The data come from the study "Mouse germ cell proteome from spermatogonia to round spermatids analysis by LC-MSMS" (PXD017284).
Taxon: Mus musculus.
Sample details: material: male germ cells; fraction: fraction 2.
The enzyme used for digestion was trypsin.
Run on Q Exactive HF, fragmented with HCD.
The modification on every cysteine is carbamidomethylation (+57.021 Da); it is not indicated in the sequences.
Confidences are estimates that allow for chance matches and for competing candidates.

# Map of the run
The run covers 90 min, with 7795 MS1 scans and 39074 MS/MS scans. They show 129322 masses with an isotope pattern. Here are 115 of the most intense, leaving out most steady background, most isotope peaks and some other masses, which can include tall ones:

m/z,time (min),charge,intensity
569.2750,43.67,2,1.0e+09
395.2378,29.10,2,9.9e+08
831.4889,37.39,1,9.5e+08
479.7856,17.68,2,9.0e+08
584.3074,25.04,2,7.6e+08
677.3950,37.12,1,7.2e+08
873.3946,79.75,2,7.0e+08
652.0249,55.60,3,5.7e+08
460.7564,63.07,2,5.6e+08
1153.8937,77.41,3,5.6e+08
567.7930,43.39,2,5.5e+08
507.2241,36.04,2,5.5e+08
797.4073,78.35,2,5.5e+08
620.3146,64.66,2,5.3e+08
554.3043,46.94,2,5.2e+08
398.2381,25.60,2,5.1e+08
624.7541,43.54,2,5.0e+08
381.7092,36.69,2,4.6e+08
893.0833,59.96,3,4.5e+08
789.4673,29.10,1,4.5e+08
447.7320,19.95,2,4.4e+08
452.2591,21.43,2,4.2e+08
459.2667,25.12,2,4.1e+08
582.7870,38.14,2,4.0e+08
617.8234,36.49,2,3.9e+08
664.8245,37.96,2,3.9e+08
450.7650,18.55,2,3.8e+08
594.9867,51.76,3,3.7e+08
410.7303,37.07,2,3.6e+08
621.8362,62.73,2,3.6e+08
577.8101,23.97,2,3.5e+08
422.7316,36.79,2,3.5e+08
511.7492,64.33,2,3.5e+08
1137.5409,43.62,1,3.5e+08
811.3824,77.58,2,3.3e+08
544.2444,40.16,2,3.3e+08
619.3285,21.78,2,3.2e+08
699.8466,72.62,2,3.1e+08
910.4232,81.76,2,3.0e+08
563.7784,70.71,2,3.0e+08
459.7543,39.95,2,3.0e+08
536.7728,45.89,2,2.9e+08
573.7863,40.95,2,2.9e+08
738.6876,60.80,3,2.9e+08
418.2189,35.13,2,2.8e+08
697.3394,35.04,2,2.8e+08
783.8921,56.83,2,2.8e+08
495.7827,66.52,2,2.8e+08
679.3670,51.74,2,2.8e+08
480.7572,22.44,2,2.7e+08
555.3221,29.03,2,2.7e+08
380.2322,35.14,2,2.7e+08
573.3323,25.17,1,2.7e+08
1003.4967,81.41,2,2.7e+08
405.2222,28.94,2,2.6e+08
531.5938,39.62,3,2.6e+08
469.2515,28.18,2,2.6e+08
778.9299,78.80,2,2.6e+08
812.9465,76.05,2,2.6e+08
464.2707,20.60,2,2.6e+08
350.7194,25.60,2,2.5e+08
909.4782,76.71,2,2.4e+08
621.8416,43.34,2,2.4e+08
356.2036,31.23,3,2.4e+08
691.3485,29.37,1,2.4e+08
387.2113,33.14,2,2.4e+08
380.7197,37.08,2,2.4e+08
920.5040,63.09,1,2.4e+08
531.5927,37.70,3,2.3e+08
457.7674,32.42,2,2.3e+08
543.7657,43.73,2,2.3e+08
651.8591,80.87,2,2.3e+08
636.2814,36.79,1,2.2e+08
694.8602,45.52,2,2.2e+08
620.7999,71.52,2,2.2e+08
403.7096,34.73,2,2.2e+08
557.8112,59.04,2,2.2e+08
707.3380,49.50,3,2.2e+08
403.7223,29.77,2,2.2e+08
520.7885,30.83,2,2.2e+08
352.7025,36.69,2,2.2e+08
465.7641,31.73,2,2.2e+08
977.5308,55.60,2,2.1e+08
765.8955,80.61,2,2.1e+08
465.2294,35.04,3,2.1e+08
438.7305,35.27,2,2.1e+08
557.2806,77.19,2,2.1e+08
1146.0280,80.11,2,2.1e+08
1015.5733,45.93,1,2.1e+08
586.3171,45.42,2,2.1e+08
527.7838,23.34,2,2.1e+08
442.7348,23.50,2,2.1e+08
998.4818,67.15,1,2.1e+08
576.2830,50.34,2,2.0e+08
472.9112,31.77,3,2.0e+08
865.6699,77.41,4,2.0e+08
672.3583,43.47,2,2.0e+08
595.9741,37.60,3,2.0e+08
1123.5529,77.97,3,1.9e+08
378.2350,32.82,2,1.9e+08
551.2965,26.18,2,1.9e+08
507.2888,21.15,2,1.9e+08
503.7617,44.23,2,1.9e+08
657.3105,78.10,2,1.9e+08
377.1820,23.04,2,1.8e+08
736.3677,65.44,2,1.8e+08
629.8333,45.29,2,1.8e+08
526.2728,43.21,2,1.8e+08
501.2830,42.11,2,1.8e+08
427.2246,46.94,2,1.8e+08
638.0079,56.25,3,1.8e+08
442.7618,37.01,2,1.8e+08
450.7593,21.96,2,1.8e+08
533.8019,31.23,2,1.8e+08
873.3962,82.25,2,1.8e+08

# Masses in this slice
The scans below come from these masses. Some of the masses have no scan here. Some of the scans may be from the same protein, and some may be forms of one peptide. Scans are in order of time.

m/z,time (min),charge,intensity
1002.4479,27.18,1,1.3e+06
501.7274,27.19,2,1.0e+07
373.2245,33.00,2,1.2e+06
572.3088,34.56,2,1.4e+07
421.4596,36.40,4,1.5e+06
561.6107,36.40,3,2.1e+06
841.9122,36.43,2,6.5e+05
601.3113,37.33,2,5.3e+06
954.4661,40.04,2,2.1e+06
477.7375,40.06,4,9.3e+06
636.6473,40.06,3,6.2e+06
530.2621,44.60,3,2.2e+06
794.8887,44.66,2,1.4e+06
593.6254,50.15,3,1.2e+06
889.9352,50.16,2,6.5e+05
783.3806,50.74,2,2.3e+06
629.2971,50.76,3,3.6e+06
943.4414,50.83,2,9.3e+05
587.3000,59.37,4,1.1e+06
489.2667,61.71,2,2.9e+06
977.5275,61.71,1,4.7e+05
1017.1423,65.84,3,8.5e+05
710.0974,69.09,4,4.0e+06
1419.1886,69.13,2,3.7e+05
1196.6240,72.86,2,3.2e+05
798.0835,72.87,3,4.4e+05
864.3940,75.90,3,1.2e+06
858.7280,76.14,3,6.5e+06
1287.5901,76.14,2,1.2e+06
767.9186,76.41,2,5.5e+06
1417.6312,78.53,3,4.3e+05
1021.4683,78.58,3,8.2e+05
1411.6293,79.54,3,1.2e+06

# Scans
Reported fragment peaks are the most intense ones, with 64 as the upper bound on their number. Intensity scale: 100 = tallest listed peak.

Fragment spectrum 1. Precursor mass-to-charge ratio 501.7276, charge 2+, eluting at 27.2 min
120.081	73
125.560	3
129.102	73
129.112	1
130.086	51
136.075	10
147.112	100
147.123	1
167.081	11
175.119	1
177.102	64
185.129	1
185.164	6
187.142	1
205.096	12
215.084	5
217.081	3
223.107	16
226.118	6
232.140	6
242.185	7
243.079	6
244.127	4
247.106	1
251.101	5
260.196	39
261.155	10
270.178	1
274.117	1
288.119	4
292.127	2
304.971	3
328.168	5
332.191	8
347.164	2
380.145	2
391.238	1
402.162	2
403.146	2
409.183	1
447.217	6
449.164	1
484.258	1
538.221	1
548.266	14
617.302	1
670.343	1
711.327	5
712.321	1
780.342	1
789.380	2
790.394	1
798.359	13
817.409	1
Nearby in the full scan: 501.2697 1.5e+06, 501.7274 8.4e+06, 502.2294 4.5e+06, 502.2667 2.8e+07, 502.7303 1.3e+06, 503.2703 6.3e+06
Peptide: GFSYTDANK (very strong)
Source protein: Cytochrome c, somatic (Cycs, P62897) (or a close relative)
Annotation: {"147.112": "y1", "129.102": "y1-H2O", "120.081": "imm(F)", "177.102": "a2", "130.086": "y1-NH3", "223.107": "int(SY-CO)", "548.266": "y5", "798.359": "y7", "205.096": "b2", "261.155": "y2", "136.075": "imm(Y)", "332.191": "y3", "447.217": "y4", "711.327": "y6", "251.101": "int(SY)", "244.127": "y2-NH3", "288.119": "int(TDA)", "217.081": "int(TD)", "292.127": "b3", "347.164": "y6-H2O++", "402.162": "int(TDAN)", "380.145": "int(YTD)", "274.117": "b3-H2O", "780.342": "y7-H2O"}

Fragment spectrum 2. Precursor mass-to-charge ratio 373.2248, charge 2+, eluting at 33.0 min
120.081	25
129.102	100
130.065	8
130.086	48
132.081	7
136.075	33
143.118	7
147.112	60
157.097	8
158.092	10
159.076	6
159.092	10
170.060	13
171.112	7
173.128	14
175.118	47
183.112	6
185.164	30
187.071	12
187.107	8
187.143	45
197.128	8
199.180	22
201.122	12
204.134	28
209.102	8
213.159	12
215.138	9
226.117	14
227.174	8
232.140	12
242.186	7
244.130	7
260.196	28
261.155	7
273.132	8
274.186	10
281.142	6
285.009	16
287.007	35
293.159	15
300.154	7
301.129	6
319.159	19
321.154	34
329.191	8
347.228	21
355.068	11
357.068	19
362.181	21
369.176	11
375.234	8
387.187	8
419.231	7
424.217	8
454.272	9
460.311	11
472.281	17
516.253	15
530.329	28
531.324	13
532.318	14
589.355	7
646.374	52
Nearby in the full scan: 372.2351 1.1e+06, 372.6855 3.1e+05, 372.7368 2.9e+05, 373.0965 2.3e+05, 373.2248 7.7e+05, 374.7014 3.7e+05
Peptide: VGELSLK (very strong)
Source protein: Cytoplasmic dynein 2 intermediate chain 1 (Dync2i1, Q8C761)
Annotation: {"129.102": "a2", "147.112": "y1", "646.374": "y6", "130.086": "y1-NH3", "260.196": "y2", "347.228": "y3", "460.311": "y4", "387.187": "int(GELS)", "157.097": "b2", "300.154": "int(GEL)", "242.186": "y2-H2O", "589.355": "y5"}

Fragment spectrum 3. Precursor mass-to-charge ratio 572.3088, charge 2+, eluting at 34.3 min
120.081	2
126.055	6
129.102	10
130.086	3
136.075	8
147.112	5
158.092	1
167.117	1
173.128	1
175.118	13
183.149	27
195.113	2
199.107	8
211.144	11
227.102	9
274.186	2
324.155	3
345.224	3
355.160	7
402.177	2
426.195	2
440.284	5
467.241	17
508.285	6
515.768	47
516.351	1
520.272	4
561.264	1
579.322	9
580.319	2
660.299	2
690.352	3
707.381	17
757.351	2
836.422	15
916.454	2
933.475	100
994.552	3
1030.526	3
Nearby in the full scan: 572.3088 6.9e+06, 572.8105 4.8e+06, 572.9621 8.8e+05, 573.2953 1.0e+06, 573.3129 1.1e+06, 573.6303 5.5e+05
Peptide: LPPEQAYAVR (very strong)
Source protein: Transcription initiation factor TFIID subunit 7-like (Taf7l, Q9D3R9)
Annotation: {"933.475": "y8", "515.768": "y9++", "183.149": "a2", "707.381": "y6", "467.241": "y8++", "836.422": "y7", "175.118": "y1", "211.144": "b2", "579.322": "y5", "227.102": "int(PE)", "136.075": "imm(Y)", "199.107": "int(PE-CO)", "355.160": "int(PEQ)", "508.285": "y4", "1030.526": "y9", "345.224": "y3", "324.155": "int(PPE)", "690.352": "y6-NH3", "660.299": "int(PEQAYA)", "916.454": "y8-NH3", "195.113": "int(PP)", "426.195": "int(PEQA)", "274.186": "y2", "158.092": "y1-NH3", "167.117": "int(PP-CO)"}

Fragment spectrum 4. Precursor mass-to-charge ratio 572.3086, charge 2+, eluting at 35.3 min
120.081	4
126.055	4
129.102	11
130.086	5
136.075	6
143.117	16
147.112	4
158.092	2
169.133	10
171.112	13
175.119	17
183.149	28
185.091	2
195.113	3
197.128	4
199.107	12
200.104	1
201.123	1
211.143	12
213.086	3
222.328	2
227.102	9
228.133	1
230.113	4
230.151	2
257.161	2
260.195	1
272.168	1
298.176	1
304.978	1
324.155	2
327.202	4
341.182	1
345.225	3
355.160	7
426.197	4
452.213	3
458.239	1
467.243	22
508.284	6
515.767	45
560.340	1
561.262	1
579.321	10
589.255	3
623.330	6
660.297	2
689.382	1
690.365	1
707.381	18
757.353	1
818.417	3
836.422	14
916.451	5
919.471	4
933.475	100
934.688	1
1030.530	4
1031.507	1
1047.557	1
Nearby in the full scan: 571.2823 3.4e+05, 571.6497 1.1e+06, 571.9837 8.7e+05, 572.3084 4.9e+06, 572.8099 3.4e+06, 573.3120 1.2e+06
The same precursor as scan 3. Shared peaks include scan 3's y4, y5, y6, y7, y8, y8++, y9 and y9++.
Peptide: LPPEQAYAVR (very strong)
Source protein: Transcription initiation factor TFIID subunit 7-like (Taf7l, Q9D3R9)
Annotation: {"933.475": "y8", "515.767": "y9++", "183.149": "a2", "467.243": "y8++", "707.381": "y6", "175.119": "y1", "143.117": "int(AV-CO)", "836.422": "y7", "171.112": "int(AV)", "199.107": "int(PE-CO)", "211.143": "b2", "579.321": "y5", "227.102": "int(PE)", "355.160": "int(PEQ)", "136.075": "imm(Y)", "508.284": "y4", "916.451": "y8-NH3", "1030.530": "y9", "426.197": "int(PEQA)", "345.225": "y3", "818.417": "y7-H2O", "195.113": "int(PP)", "452.213": "int(PPEQ)", "589.255": "int(PEQAY)", "257.161": "y2-NH3", "158.092": "y1-NH3", "660.297": "int(PEQAYA)", "324.155": "int(PPE)", "458.239": "y8-H2O++", "200.104": "int(QA)"}

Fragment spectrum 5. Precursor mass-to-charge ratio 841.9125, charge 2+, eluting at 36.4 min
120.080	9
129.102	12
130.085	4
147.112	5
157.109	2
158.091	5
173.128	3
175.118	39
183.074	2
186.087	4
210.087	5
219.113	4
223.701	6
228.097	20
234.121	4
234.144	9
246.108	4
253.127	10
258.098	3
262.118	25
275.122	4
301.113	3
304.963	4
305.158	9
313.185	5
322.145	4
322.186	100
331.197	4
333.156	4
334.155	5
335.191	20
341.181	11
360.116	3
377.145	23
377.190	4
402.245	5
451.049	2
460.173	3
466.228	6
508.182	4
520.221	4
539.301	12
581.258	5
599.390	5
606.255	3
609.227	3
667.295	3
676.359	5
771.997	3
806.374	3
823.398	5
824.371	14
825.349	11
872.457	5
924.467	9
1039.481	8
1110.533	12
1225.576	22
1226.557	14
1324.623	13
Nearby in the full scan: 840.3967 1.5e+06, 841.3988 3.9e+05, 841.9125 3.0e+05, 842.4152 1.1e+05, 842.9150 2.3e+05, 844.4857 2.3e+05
Peptide: GTSLVDADTFHHQVR (very strong)
Source protein: Emerin (Emd, O08579)
Annotation: {"175.118": "y1", "1225.576": "y10", "228.097": "b3-H2O", "1324.623": "y11", "1110.533": "y9", "539.301": "y4", "341.181": "b4-H2O", "924.467": "y7", "120.080": "imm(F)", "1039.481": "y8", "158.091": "y1-NH3", "402.245": "y3", "676.359": "y5", "246.108": "b3", "157.109": "y1-H2O"}

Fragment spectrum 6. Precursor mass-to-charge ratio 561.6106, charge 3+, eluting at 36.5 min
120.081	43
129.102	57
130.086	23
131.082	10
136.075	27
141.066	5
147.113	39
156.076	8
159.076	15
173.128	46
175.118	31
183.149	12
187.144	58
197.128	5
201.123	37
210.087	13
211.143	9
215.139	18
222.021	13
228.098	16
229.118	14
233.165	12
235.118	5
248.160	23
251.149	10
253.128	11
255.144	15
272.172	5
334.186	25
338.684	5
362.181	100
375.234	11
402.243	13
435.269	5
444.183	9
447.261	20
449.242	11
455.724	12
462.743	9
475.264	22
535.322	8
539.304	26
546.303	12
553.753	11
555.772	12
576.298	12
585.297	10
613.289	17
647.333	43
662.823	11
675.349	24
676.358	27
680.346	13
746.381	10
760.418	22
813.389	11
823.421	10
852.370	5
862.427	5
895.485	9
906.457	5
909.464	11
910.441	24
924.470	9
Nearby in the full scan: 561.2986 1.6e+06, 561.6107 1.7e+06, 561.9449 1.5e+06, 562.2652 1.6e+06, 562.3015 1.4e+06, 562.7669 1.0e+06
The same neutral mass as scan 5, in a different charge state and at about the same time. The peaks in common include that scan's y1, y3, y4, y5 and y7.
Peptide: GTSLVDADTFHHQVR (very strong)
Source protein: Emerin (Emd, O08579)
Annotation: {"120.081": "imm(F)", "175.118": "y1", "676.358": "y5", "539.304": "y4", "613.289": "y10++", "228.098": "b3-H2O", "159.076": "b2", "402.243": "y3", "555.772": "y9++", "813.389": "y14++", "662.823": "y11++", "131.082": "a2", "823.421": "y6", "462.743": "y7++", "924.470": "y7", "141.066": "b2-H2O", "338.684": "y5++", "906.457": "y7-H2O"}

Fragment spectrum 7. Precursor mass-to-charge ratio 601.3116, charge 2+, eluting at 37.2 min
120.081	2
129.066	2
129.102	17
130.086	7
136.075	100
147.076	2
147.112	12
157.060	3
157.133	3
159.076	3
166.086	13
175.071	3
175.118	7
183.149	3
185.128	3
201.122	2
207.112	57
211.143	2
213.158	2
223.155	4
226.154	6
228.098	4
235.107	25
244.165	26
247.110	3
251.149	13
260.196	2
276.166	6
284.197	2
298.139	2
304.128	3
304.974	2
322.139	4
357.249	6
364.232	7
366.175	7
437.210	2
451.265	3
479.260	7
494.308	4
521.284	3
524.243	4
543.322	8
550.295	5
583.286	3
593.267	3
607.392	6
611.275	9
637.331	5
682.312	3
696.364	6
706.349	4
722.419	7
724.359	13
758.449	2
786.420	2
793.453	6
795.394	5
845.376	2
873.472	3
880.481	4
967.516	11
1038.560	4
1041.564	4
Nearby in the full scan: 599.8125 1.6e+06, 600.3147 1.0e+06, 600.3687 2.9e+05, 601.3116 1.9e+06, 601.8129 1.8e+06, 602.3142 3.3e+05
Peptide: YASINAHRNR (moderate)
Source protein: Tau-tubulin kinase 2 (Ttbk2, Q3UVR3), if the peptide is right
Annotation: {"136.075": "imm(Y)", "207.112": "a2", "235.107": "b2", "967.516": "y8", "175.118": "y1", "322.139": "b3", "880.481": "y7", "1038.560": "y9", "159.076": "int(AS)", "304.128": "b3-H2O", "201.122": "int(SI)"}

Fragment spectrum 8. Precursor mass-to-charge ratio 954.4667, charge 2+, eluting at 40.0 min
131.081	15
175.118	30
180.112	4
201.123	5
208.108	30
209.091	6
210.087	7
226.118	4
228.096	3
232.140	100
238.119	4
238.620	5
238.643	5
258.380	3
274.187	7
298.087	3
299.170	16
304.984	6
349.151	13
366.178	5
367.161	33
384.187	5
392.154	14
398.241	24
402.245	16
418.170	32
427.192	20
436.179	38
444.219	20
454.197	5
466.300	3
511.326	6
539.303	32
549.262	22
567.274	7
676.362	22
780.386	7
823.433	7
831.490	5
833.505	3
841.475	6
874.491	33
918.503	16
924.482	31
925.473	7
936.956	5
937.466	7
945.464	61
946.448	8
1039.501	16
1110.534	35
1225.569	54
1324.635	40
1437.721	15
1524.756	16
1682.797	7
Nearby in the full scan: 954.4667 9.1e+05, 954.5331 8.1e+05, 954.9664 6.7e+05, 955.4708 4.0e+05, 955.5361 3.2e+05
Against scan 5, the neutral mass is about 225.11 Da heavier. Recurring here: scan 5's y3, y4, y5, y7, y8, y9, y10 and y11.
Peptide: QPGTSLVDADTFHHQVR (very strong)
Source protein: Emerin (Emd, O08579)
Annotation: {"945.464": "prec-H2O++", "1225.569": "y10", "1324.635": "y11", "1110.534": "y9", "367.161": "b4-NH3", "539.303": "y4", "924.482": "y7", "175.118": "y1", "208.108": "b2-H2O", "676.362": "y5", "1039.501": "y8", "1524.756": "y13", "402.245": "y3", "1437.721": "y12", "780.386": "b8-H2O", "823.433": "y6", "567.274": "b6-NH3", "274.187": "y2", "209.091": "b2-NH3", "384.187": "b4", "454.197": "b5-NH3", "201.123": "int(SL)", "366.178": "b4-H2O", "226.118": "b2"}

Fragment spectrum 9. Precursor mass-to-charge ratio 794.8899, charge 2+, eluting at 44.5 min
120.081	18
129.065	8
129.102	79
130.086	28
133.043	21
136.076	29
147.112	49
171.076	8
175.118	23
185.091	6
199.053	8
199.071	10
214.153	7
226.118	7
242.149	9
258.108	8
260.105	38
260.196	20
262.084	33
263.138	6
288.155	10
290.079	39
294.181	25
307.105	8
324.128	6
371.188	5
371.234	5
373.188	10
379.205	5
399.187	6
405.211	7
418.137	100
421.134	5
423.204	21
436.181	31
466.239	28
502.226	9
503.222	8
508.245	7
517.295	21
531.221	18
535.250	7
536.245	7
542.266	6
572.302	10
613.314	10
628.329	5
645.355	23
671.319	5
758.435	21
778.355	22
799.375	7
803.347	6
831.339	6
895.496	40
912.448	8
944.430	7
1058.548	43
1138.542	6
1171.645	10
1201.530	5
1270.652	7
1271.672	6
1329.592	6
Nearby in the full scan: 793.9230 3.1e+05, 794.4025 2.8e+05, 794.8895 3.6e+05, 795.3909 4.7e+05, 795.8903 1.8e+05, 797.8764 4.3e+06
Peptide: CEQIYHLQEQLK (very strong)
Source protein: Transcription initiation factor TFIID subunit 7-like (Taf7l, Q9D3R9)
Annotation: {"418.137": "b3", "129.102": "y1-H2O", "147.112": "y1", "895.496": "y7", "290.079": "b2", "262.084": "a2", "136.076": "imm(Y)", "130.086": "y1-NH3", "645.355": "y5", "517.295": "y4", "758.435": "y6", "133.043": "a1", "260.196": "y2", "531.221": "b4", "1171.645": "y9", "242.149": "int(QI)", "258.108": "int(EQ)", "503.222": "a4", "405.211": "int(QIY)", "944.430": "b7", "214.153": "int(QI-CO)", "508.245": "int(HLQE)", "831.339": "b6", "1329.592": "b10", "803.347": "a6", "1201.530": "b9", "628.329": "y5-NH3", "379.205": "int(HLQ)"}

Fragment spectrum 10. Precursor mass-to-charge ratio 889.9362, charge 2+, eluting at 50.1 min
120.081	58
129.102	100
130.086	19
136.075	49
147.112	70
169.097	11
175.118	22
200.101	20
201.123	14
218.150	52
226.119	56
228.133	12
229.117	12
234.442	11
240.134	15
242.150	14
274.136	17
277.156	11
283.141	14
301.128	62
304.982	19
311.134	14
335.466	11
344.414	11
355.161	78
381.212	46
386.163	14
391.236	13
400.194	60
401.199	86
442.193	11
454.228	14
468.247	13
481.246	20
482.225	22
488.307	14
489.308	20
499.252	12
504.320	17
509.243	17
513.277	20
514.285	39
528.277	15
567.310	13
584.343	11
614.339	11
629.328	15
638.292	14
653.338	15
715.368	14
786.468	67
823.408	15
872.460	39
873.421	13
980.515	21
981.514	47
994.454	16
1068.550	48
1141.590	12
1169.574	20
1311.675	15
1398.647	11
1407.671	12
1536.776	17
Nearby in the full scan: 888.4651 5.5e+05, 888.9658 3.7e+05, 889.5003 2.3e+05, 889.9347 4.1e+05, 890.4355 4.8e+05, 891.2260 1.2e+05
Peptide: AQTAHEGALN[Deamidated]GVTFYAK (strong)
Source protein: Lanosterol synthase (Lss, Q8BLN5)
Annotation: {"129.102": "y1-H2O", "355.161": "b4-NH3", "147.112": "y1", "120.081": "imm(F)", "218.150": "y2", "136.075": "imm(Y)", "381.212": "y3", "481.246": "a5", "200.101": "b2", "130.086": "y1-NH3", "509.243": "b5", "994.454": "b10", "629.328": "y5", "528.277": "y4", "201.123": "y2-NH3", "283.141": "b3-H2O", "638.292": "b6", "242.150": "int(GAL)", "1141.590": "y11", "1407.671": "y13", "1398.647": "b14"}

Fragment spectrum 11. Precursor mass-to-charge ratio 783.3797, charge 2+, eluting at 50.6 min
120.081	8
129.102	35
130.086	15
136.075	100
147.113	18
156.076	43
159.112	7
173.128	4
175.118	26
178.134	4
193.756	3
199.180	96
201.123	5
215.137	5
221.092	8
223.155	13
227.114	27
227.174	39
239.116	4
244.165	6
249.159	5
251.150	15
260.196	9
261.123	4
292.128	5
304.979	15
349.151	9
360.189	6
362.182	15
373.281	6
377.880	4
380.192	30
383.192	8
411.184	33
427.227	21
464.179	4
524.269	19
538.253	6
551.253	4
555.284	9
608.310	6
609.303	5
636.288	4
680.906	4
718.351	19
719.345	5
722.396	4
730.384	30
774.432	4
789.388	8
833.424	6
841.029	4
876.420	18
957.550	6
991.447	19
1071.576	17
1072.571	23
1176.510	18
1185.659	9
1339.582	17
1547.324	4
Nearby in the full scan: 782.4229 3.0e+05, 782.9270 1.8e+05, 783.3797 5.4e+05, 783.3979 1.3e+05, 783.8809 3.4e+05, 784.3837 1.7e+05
Peptide: LIYGQDSAYQSIAH (very strong)
Source protein: Emerin (Emd, O08579)
Annotation: {"136.075": "imm(Y)", "199.180": "a2", "156.076": "y1", "227.174": "b2", "227.114": "y2", "427.227": "y4", "718.351": "y6", "991.447": "y9", "1176.510": "y11", "876.420": "y8", "1339.582": "y12", "349.151": "int(YGQ)", "555.284": "y5", "789.388": "y7", "221.092": "int(YG)", "538.253": "y5-NH3", "292.128": "int(YQ)", "201.123": "int(SI)", "551.253": "y10-H2O++", "173.128": "int(SI-CO)"}

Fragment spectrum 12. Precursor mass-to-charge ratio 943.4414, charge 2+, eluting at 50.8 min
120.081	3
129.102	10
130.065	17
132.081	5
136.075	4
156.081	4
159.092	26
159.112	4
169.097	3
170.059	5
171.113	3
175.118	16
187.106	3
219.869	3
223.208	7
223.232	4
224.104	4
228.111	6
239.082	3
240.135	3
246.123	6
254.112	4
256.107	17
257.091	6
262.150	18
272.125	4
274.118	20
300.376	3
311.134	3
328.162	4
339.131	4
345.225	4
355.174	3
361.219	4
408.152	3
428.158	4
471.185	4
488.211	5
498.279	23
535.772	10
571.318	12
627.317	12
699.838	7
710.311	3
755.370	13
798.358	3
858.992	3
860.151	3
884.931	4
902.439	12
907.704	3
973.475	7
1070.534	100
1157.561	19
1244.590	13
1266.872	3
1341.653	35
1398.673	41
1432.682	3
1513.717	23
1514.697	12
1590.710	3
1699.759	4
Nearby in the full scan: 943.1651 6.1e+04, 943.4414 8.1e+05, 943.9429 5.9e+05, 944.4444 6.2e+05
Peptide: WSVDGPSSPAFQEHVSR (very strong)
Source protein: Lanosterol synthase (Lss, Q8BLN5)
Annotation: {"1070.534": "y9", "1398.673": "y13", "1341.653": "y12", "159.092": "imm(W)", "498.279": "y4", "1513.717": "y14", "274.118": "b2", "1157.561": "y10", "262.150": "y2", "256.107": "b2-H2O", "175.118": "y1", "755.370": "y6", "1244.590": "y11", "902.439": "y7", "627.317": "y5", "535.772": "y9++", "973.475": "y8", "699.838": "y13++", "246.123": "a2", "488.211": "b4", "361.219": "y3", "159.112": "int(SV-CO)", "272.125": "int(VDG)", "187.106": "int(SV)", "355.174": "b3-H2O", "120.081": "imm(F)", "169.097": "int(PA)"}

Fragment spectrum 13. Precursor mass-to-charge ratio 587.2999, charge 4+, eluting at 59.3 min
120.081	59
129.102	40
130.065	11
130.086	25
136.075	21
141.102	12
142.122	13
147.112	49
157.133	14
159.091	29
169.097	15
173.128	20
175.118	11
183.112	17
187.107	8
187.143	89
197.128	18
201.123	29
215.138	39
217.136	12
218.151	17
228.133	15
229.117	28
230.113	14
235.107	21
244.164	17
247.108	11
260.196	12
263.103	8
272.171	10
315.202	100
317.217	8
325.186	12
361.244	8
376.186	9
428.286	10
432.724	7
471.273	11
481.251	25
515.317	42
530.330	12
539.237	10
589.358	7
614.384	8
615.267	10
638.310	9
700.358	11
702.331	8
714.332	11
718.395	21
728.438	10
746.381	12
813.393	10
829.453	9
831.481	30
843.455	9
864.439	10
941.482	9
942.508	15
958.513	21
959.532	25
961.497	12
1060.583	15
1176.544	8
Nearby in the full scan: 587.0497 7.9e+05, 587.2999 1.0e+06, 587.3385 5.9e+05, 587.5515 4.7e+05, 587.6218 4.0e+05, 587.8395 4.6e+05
Peptide: IDFSPDGHHAVVQVDNVSLPAK isolated at M+1 (very strong)
Source protein: Transcription initiation factor TFIID subunit 7-like (Taf7l, Q9D3R9)
Annotation: {"315.202": "y3", "120.081": "imm(F)", "147.112": "y1", "515.317": "y5", "129.102": "y1-H2O", "201.123": "a2", "229.117": "b2", "130.086": "y1-NH3", "218.151": "y2", "942.508": "y9", "539.237": "b10++", "728.438": "y7", "428.286": "y4", "843.455": "y8", "376.186": "b3", "638.310": "b12++", "614.384": "y6", "702.331": "b13++", "1176.544": "b11"}

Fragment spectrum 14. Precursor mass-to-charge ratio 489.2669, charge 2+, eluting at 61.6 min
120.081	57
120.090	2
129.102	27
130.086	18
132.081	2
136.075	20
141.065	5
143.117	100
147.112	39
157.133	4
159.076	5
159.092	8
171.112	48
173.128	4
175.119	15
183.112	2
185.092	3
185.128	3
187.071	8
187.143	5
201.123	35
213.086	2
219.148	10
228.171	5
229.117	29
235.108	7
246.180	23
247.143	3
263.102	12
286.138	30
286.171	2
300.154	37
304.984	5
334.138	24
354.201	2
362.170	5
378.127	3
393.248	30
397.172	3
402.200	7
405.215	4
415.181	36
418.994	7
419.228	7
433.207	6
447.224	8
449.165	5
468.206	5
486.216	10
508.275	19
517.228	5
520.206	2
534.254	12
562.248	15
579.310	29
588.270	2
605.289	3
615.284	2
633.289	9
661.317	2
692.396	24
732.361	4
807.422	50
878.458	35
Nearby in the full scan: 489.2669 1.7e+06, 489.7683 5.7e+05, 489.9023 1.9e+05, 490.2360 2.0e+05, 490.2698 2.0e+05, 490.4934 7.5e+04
Peptide: VADLADFVK (very strong)
Source protein: Mitochondrial intermediate peptidase (Mipep, A6H611)
Annotation: {"143.117": "a2", "120.081": "imm(F)", "807.422": "y7", "171.112": "b2", "147.112": "y1", "300.154": "int(ADL)", "415.181": "int(DLAD)", "878.458": "y8", "201.123": "int(DL-CO)", "286.138": "b3", "393.248": "y3", "229.117": "int(DL)", "579.310": "y5", "129.102": "y1-H2O", "334.138": "int(ADF)", "692.396": "y6", "246.180": "y2", "508.275": "y4", "130.086": "y1-NH3", "263.102": "int(DF)", "219.148": "int(FV-CO)", "187.071": "int(AD)", "447.224": "int(LADF)", "235.108": "int(DF-CO)", "433.207": "int(ADFV)", "159.076": "int(AD-CO)", "362.170": "int(DFV)", "228.171": "y2-H2O", "157.133": "int(LA-CO)", "247.143": "int(FV)", "185.128": "int(LA)"}

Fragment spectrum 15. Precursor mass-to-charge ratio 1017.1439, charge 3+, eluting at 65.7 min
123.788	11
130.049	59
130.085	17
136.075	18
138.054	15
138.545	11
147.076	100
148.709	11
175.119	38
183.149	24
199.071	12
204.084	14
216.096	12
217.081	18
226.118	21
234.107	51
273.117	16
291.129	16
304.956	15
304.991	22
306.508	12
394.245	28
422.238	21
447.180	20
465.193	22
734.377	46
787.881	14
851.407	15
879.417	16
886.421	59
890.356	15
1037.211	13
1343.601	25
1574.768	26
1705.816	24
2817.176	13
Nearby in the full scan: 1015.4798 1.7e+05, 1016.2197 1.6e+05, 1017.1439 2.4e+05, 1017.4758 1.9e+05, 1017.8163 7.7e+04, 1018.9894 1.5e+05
Peptide: SPEHLGLPQSQSALEMPN[Deamidated]GSTPGGPISSGSQ isolated at M+1 (strong)
Source protein: Serine/threonine-protein phosphatase 6 regulatory subunit 1 (Ppp6r1, Q7TSI3)
Annotation: {"147.076": "y1", "130.049": "y1-NH3", "886.421": "y10", "234.107": "y2", "734.377": "b7", "1574.768": "b15", "1343.601": "y15", "1705.816": "b16", "465.193": "y5", "226.118": "int(PQ)", "422.238": "int(PGGPI)", "447.180": "y5-H2O", "217.081": "y2-NH3", "273.117": "y3-H2O", "291.129": "y3", "787.881": "b15++", "216.096": "y2-H2O"}

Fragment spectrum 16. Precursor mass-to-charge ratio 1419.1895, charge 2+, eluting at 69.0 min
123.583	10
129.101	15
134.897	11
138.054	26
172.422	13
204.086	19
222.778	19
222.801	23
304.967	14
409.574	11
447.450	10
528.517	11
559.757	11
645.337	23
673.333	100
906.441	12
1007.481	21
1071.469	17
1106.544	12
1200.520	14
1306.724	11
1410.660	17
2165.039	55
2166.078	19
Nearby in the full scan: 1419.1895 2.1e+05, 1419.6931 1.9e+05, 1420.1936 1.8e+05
Peptide: KDGQMLPGEDEPLHALVTANTMENVK (strong)
Source protein: Splicing factor 1 (Sf1, Q64213)
Annotation: {"673.333": "b6", "2165.039": "y20", "645.337": "a6", "1007.481": "y9", "1410.660": "b13", "1071.469": "b10", "129.101": "y1-H2O", "1200.520": "b11", "906.441": "y8", "1106.544": "y10"}

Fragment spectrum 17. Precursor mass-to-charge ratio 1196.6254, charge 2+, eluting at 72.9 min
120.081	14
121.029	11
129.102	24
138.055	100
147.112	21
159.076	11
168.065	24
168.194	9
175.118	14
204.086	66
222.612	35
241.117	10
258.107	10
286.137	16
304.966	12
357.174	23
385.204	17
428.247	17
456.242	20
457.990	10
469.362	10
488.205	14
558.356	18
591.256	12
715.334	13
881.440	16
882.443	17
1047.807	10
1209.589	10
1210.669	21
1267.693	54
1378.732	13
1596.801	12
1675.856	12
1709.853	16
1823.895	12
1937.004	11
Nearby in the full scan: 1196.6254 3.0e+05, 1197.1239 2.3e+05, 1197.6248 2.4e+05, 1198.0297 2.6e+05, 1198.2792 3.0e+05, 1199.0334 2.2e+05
Peptide: VAN[Deamidated]AVVQNAEQGPNAEQLGQLLK (strong)
Source protein: Serine/threonine-protein phosphatase 6 regulatory subunit 1 (Ppp6r1, Q7TSI3)
Annotation: {"1267.693": "y12", "129.102": "y1-H2O", "357.174": "b4", "1210.669": "y11", "147.112": "y1", "456.242": "b5", "558.356": "y5", "428.247": "a5", "385.204": "int(N[Deamidated]AVV)", "286.137": "b3", "1709.853": "y16", "1378.732": "y13-NH3", "1937.004": "y18", "258.107": "int(AN[Deamidated]A)"}

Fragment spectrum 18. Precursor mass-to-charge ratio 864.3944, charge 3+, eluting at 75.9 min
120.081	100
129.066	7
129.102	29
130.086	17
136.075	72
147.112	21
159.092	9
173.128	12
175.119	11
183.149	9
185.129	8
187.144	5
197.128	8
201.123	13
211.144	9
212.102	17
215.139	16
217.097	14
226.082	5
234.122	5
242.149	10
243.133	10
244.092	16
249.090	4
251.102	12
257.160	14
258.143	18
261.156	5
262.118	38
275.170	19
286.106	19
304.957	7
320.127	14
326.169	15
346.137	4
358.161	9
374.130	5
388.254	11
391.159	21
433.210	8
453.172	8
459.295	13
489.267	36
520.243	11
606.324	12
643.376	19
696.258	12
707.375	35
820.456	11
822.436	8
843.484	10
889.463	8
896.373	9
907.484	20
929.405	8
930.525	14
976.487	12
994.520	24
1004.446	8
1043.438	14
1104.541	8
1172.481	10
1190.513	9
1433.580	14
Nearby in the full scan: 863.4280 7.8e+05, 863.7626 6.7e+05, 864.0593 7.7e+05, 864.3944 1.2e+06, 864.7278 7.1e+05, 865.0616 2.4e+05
Peptide: FNEFSLHEADQDYSSITM[Oxidation]AIQK isolated at M+1 (very strong)
Source protein: Transcription initiation factor TFIID subunit 7-like (Taf7l, Q9D3R9)
Annotation: {"120.081": "imm(F)", "136.075": "imm(Y)", "262.118": "b2", "707.375": "y6", "129.102": "y1-H2O", "994.520": "y9", "391.159": "b3", "147.112": "y1", "907.484": "y8", "275.170": "y2", "643.376": "y6-CH4SO", "258.143": "y2-NH3", "130.086": "y1-NH3", "215.139": "int(IT)", "244.092": "int(NE)", "320.127": "int(TM[Oxidation]A)", "930.525": "y9-CH4SO", "257.160": "y2-H2O", "1433.580": "b12", "459.295": "y4", "201.123": "int(SL)", "251.102": "int(YS)", "173.128": "int(SL-CO)", "606.324": "y5", "820.456": "y7", "388.254": "y3", "242.149": "int(IQ)", "1190.513": "b10", "433.210": "int(ITM[Oxidation]A)", "1004.446": "b8", "185.129": "int(AI)", "197.128": "int(IT-H2O)", "453.172": "int(HEAD)", "374.130": "b3-NH3", "187.144": "int(IT-CO)", "234.122": "a2", "226.082": "int(NE-H2O)", "249.090": "int(TM[Oxidation])"}

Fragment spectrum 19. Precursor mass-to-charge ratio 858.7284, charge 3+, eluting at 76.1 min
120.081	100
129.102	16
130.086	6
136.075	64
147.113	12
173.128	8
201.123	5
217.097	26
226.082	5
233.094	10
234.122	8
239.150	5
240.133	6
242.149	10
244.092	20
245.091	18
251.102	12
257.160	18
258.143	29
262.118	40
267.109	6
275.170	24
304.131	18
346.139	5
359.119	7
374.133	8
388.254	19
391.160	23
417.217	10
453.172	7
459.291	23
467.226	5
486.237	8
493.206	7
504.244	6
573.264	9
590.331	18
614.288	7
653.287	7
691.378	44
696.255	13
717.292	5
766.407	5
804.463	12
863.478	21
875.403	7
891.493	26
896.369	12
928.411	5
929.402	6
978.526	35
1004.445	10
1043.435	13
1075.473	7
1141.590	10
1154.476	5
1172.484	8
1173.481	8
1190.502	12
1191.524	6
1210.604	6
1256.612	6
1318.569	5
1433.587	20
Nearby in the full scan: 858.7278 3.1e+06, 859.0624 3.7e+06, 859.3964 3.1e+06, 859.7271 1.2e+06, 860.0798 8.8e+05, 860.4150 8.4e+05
Peptide: FNEFSLHEADQDYSSITMAIQK (very strong)
Source protein: Transcription initiation factor TFIID subunit 7-like (Taf7l, Q9D3R9)
Annotation: {"120.081": "imm(F)", "136.075": "imm(Y)", "691.378": "y6", "262.118": "b2", "978.526": "y9", "258.143": "y2-NH3", "891.493": "y8", "275.170": "y2", "459.291": "y4", "391.160": "b3", "1433.587": "b12", "244.092": "int(NE)", "388.254": "y3", "304.131": "int(TMA)", "590.331": "y5", "245.091": "b2-NH3", "257.160": "y2-H2O", "129.102": "y1-H2O", "804.463": "y7", "1190.502": "b10", "251.102": "int(YS)", "147.113": "y1", "1004.445": "b8", "233.094": "int(TM)", "242.149": "int(IQ)", "1141.590": "y10", "417.217": "int(ITMA)", "1173.481": "b10-NH3", "234.122": "a2", "374.133": "b3-NH3", "173.128": "int(SL-CO)", "1075.473": "b9", "359.119": "int(DQD)", "875.403": "b7", "453.172": "int(HEAD)", "130.086": "y1-NH3", "267.109": "int(HE)", "1256.612": "y11", "226.082": "int(NE-H2O)", "467.226": "int(SLHE)", "1318.569": "b11", "201.123": "int(SL)"}

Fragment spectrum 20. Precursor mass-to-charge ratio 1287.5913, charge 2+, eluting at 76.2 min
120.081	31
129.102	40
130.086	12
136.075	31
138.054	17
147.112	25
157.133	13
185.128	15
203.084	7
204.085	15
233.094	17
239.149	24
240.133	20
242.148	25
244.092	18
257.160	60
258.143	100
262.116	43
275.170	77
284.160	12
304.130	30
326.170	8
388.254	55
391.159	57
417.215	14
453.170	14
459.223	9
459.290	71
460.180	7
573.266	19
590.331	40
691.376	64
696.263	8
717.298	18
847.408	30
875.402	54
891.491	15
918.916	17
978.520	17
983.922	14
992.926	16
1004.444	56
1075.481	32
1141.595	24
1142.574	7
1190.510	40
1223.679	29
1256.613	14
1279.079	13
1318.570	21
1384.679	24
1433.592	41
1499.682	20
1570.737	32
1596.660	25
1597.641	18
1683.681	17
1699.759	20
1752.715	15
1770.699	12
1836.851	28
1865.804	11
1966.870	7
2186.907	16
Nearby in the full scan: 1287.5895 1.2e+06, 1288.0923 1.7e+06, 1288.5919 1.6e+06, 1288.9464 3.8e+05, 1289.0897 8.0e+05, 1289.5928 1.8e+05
Same neutral mass as scan 19, in a different charge state and at about the same time. The peaks in common include scan 19's y3, y4, y5, y6, y8, y9, y10 and y11.
Peptide: FNEFSLHEADQDYSSITMAIQK (very strong)
Source protein: Transcription initiation factor TFIID subunit 7-like (Taf7l, Q9D3R9)
Annotation: {"258.143": "y2-NH3", "275.170": "y2", "459.290": "y4", "691.376": "y6", "257.160": "y2-H2O", "391.159": "b3", "1004.444": "b8", "388.254": "y3", "875.402": "b7", "262.116": "b2", "1433.592": "b12", "1190.510": "b10", "590.331": "y5", "129.102": "y1-H2O", "1075.481": "b9", "1570.737": "y14", "136.075": "imm(Y)", "120.081": "imm(F)", "847.408": "a7", "304.130": "int(TMA)", "1836.851": "y16", "242.148": "int(IQ)", "1596.660": "b13", "147.112": "y1", "1384.679": "y12", "1141.595": "y10", "1318.570": "b11", "1499.682": "y13", "1699.759": "y15", "244.092": "int(NE)", "717.298": "b12++", "233.094": "int(TM)", "1683.681": "b14", "978.520": "y9", "918.916": "y16++", "992.926": "b17++", "2186.907": "b19", "185.128": "int(AI)", "1752.715": "b15-H2O", "891.491": "y8", "983.922": "b17-H2O++", "417.215": "int(ITMA)", "453.170": "int(HEAD)", "1256.613": "y11", "1279.079": "prec-NH3++", "157.133": "int(AI-CO)", "1770.699": "b15", "130.086": "y1-NH3", "1865.804": "b16-H2O", "203.084": "int(MA)"}

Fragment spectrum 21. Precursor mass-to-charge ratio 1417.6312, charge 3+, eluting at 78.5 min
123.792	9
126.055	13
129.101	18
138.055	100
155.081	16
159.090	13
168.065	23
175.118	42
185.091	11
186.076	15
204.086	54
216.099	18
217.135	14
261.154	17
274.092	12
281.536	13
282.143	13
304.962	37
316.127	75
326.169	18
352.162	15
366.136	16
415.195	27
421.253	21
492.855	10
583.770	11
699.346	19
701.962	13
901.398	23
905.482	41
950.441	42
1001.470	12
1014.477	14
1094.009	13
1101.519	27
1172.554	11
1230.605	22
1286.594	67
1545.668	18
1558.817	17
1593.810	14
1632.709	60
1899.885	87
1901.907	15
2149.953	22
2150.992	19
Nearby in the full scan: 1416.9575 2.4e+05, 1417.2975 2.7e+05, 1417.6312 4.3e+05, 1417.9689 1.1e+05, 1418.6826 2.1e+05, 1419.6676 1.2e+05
Peptide: WEVVDDDDAKEIESQGSM[Oxidation]PTTPGISQMGGASLSDYDVFR isolated at M+2 (strong)
Source protein: Transcription initiation factor TFIID subunit 7-like (Taf7l, Q9D3R9)
Annotation: {"1899.885": "y18", "316.127": "b2", "1286.594": "y12", "1632.709": "y15", "950.441": "y18++", "175.118": "y1", "1101.519": "y9", "415.195": "b3", "901.398": "y7", "421.253": "y3", "699.346": "y5", "155.081": "int(PG)", "1014.477": "y8", "159.090": "imm(W)", "1172.554": "y10"}

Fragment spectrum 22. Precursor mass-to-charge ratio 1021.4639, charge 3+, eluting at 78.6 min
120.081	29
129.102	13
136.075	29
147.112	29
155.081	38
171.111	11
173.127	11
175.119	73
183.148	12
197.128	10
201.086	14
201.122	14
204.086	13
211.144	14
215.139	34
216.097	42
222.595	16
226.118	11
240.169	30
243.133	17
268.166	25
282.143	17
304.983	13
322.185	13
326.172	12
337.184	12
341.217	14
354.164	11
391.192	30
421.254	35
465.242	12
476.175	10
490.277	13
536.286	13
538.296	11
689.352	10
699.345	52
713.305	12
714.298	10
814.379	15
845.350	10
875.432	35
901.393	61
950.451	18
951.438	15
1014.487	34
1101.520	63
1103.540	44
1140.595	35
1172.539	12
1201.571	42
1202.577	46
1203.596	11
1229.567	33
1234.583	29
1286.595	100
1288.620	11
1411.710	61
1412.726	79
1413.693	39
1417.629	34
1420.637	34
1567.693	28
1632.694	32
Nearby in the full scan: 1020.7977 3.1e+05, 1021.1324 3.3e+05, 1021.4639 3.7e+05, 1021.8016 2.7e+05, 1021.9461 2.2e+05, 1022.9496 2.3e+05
Peptide: EIESQGSMPTTPGISQMGGASLSDYDVFR isolated at M+2 (very strong)
Source protein: Transcription initiation factor TFIID subunit 7-like (Taf7l, Q9D3R9)
Annotation: {"1286.595": "y12", "175.119": "y1", "1101.520": "y9", "901.393": "y7", "699.345": "y5", "216.097": "int(SQ)", "155.081": "int(PG)", "421.254": "y3", "1417.629": "y13", "1014.487": "y8", "215.139": "a2", "1229.567": "y11", "120.081": "imm(F)", "136.075": "imm(Y)", "268.166": "int(PGI)", "950.451": "y18++", "243.133": "b2", "814.379": "y6", "201.122": "int(IS)", "322.185": "y2", "536.286": "y4", "713.305": "b7-H2O", "1172.539": "y10", "354.164": "b3-H2O", "171.111": "int(GI)", "173.127": "int(IS-CO)", "845.350": "b8-NH3", "714.298": "b7-NH3"}

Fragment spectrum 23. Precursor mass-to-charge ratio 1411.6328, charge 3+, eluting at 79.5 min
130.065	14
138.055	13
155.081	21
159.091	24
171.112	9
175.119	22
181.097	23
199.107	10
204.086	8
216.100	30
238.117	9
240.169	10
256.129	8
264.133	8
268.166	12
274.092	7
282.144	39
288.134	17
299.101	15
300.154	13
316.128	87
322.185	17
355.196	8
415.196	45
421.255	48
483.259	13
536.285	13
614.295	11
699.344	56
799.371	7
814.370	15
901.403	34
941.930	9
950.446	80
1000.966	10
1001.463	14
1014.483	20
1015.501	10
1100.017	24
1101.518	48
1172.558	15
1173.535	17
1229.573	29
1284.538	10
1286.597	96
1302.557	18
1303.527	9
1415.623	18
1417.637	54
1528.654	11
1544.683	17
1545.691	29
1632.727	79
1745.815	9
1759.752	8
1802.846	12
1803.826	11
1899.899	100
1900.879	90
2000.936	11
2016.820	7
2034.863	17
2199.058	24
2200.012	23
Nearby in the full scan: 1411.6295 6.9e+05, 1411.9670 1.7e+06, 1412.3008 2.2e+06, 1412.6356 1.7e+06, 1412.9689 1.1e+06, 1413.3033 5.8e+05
Peptide: WEVVDDDDAKEIESQGSMPTTPGISQMGGASLSDYDVFR (very strong)
Source protein: Transcription initiation factor TFIID subunit 7-like (Taf7l, Q9D3R9)
Annotation: {"1899.899": "y18", "1286.597": "y12", "316.128": "b2", "950.446": "y18++", "1632.727": "y15", "699.344": "y5", "1417.637": "y13", "421.255": "y3", "1101.518": "y9", "415.196": "b3", "282.144": "int(PTT-H2O)", "901.403": "y7", "1545.691": "y14", "1229.573": "y11", "159.091": "imm(W)", "1100.017": "y21++", "2199.058": "y21", "181.097": "int(PT-H2O)", "175.119": "y1", "155.081": "int(PG)", "1014.483": "y8", "1302.557": "b11", "1415.623": "b12", "2034.863": "b18", "1544.683": "b13", "288.134": "a2", "322.185": "y2", "814.370": "y6", "1172.558": "y10", "1001.463": "y19++ M+1", "300.154": "int(PTT)", "536.285": "y4", "1802.846": "y17", "268.166": "int(PGI)", "2000.936": "y19", "1528.654": "y14-NH3", "614.295": "int(PGISQM)", "199.107": "int(PT)", "1284.538": "b11-H2O", "1000.966": "y19++", "1745.815": "y16", "941.930": "y18-NH3++", "171.112": "int(GI)", "238.117": "int(TPG-H2O)", "256.129": "int(TPG)", "355.196": "int(PGIS)", "1759.752": "b15", "2016.820": "b18-H2O"}

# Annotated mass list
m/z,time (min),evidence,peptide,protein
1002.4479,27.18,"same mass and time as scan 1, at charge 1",GFSYTDANK,Cycs (or a close relative)
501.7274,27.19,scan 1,GFSYTDANK,Cycs (or a close relative)
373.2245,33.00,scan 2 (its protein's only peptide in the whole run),VGELSLK,Dync2i1 (rests on one peptide)
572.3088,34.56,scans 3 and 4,LPPEQAYAVR,Taf7l
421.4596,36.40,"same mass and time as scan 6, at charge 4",GTSLVDADTFHHQVR,Emd
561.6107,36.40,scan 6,GTSLVDADTFHHQVR,Emd
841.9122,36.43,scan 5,GTSLVDADTFHHQVR,Emd
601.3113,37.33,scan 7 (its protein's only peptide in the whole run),YASINAHRNR (uncertain),"Ttbk2, if the peptide is right (rests on one peptide)"
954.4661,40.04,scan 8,QPGTSLVDADTFHHQVR,Emd
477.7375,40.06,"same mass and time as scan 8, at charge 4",QPGTSLVDADTFHHQVR,Emd
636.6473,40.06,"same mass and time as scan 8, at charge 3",QPGTSLVDADTFHHQVR,Emd
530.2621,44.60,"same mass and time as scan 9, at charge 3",CEQIYHLQEQLK,Taf7l
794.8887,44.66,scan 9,CEQIYHLQEQLK,Taf7l
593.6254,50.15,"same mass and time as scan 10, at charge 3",AQTAHEGALN[Deamidated]GVTFYAK,Lss
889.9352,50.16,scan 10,AQTAHEGALN[Deamidated]GVTFYAK,Lss
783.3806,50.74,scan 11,LIYGQDSAYQSIAH,Emd
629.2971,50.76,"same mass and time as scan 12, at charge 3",WSVDGPSSPAFQEHVSR,Lss
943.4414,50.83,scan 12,WSVDGPSSPAFQEHVSR,Lss
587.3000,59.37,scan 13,IDFSPDGHHAVVQVDNVSLPAK isolated at M+1,Taf7l
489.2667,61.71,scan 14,VADLADFVK,Mipep
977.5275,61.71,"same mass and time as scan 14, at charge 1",VADLADFVK,Mipep
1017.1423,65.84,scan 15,SPEHLGLPQSQSALEMPN[Deamidated]GSTPGGPISSGSQ isolated at M+1,Ppp6r1
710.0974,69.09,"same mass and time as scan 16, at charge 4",KDGQMLPGEDEPLHALVTANTMENVK,Sf1
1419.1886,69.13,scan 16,KDGQMLPGEDEPLHALVTANTMENVK,Sf1
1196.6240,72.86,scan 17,VAN[Deamidated]AVVQNAEQGPNAEQLGQLLK,Ppp6r1
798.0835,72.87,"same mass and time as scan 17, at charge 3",VAN[Deamidated]AVVQNAEQGPNAEQLGQLLK,Ppp6r1
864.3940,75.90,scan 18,FNEFSLHEADQDYSSITM[Oxidation]AIQK isolated at M+1,Taf7l
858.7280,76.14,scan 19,FNEFSLHEADQDYSSITMAIQK,Taf7l
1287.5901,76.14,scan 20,FNEFSLHEADQDYSSITMAIQK,Taf7l
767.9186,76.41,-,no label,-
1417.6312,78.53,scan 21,WEVVDDDDAKEIESQGSM[Oxidation]PTTPGISQMGGASLSDYDVFR isolated at M+2,Taf7l
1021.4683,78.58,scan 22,EIESQGSMPTTPGISQMGGASLSDYDVFR isolated at M+2,Taf7l
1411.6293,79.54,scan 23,WEVVDDDDAKEIESQGSMPTTPGISQMGGASLSDYDVFR,Taf7l

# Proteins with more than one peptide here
- Scans 3, 4, 9, 13, 18, 19, 20, 21, 22 and 23: 6 peptides of Transcription initiation factor TFIID subunit 7-like (Taf7l, Q9D3R9). These scans cover residues 114-123, 139-160, 289-327, 384-405 and 455-466 of its 471 residues.
- Scans 5, 6, 8 and 11: 3 peptides of Emerin (Emd, O08579). These scans cover residues 120-136 and 153-166 of its 259 residues.
- Scans 10 and 12: 2 peptides of Lanosterol synthase (Lss, Q8BLN5). These scans cover residues 71-87 and 349-365 of its 733 residues.
- Scans 15 and 17: 2 peptides of Serine/threonine-protein phosphatase 6 regulatory subunit 1 (Ppp6r1, Q7TSI3). These scans cover residues 470-492 and 826-856 of its 856 residues.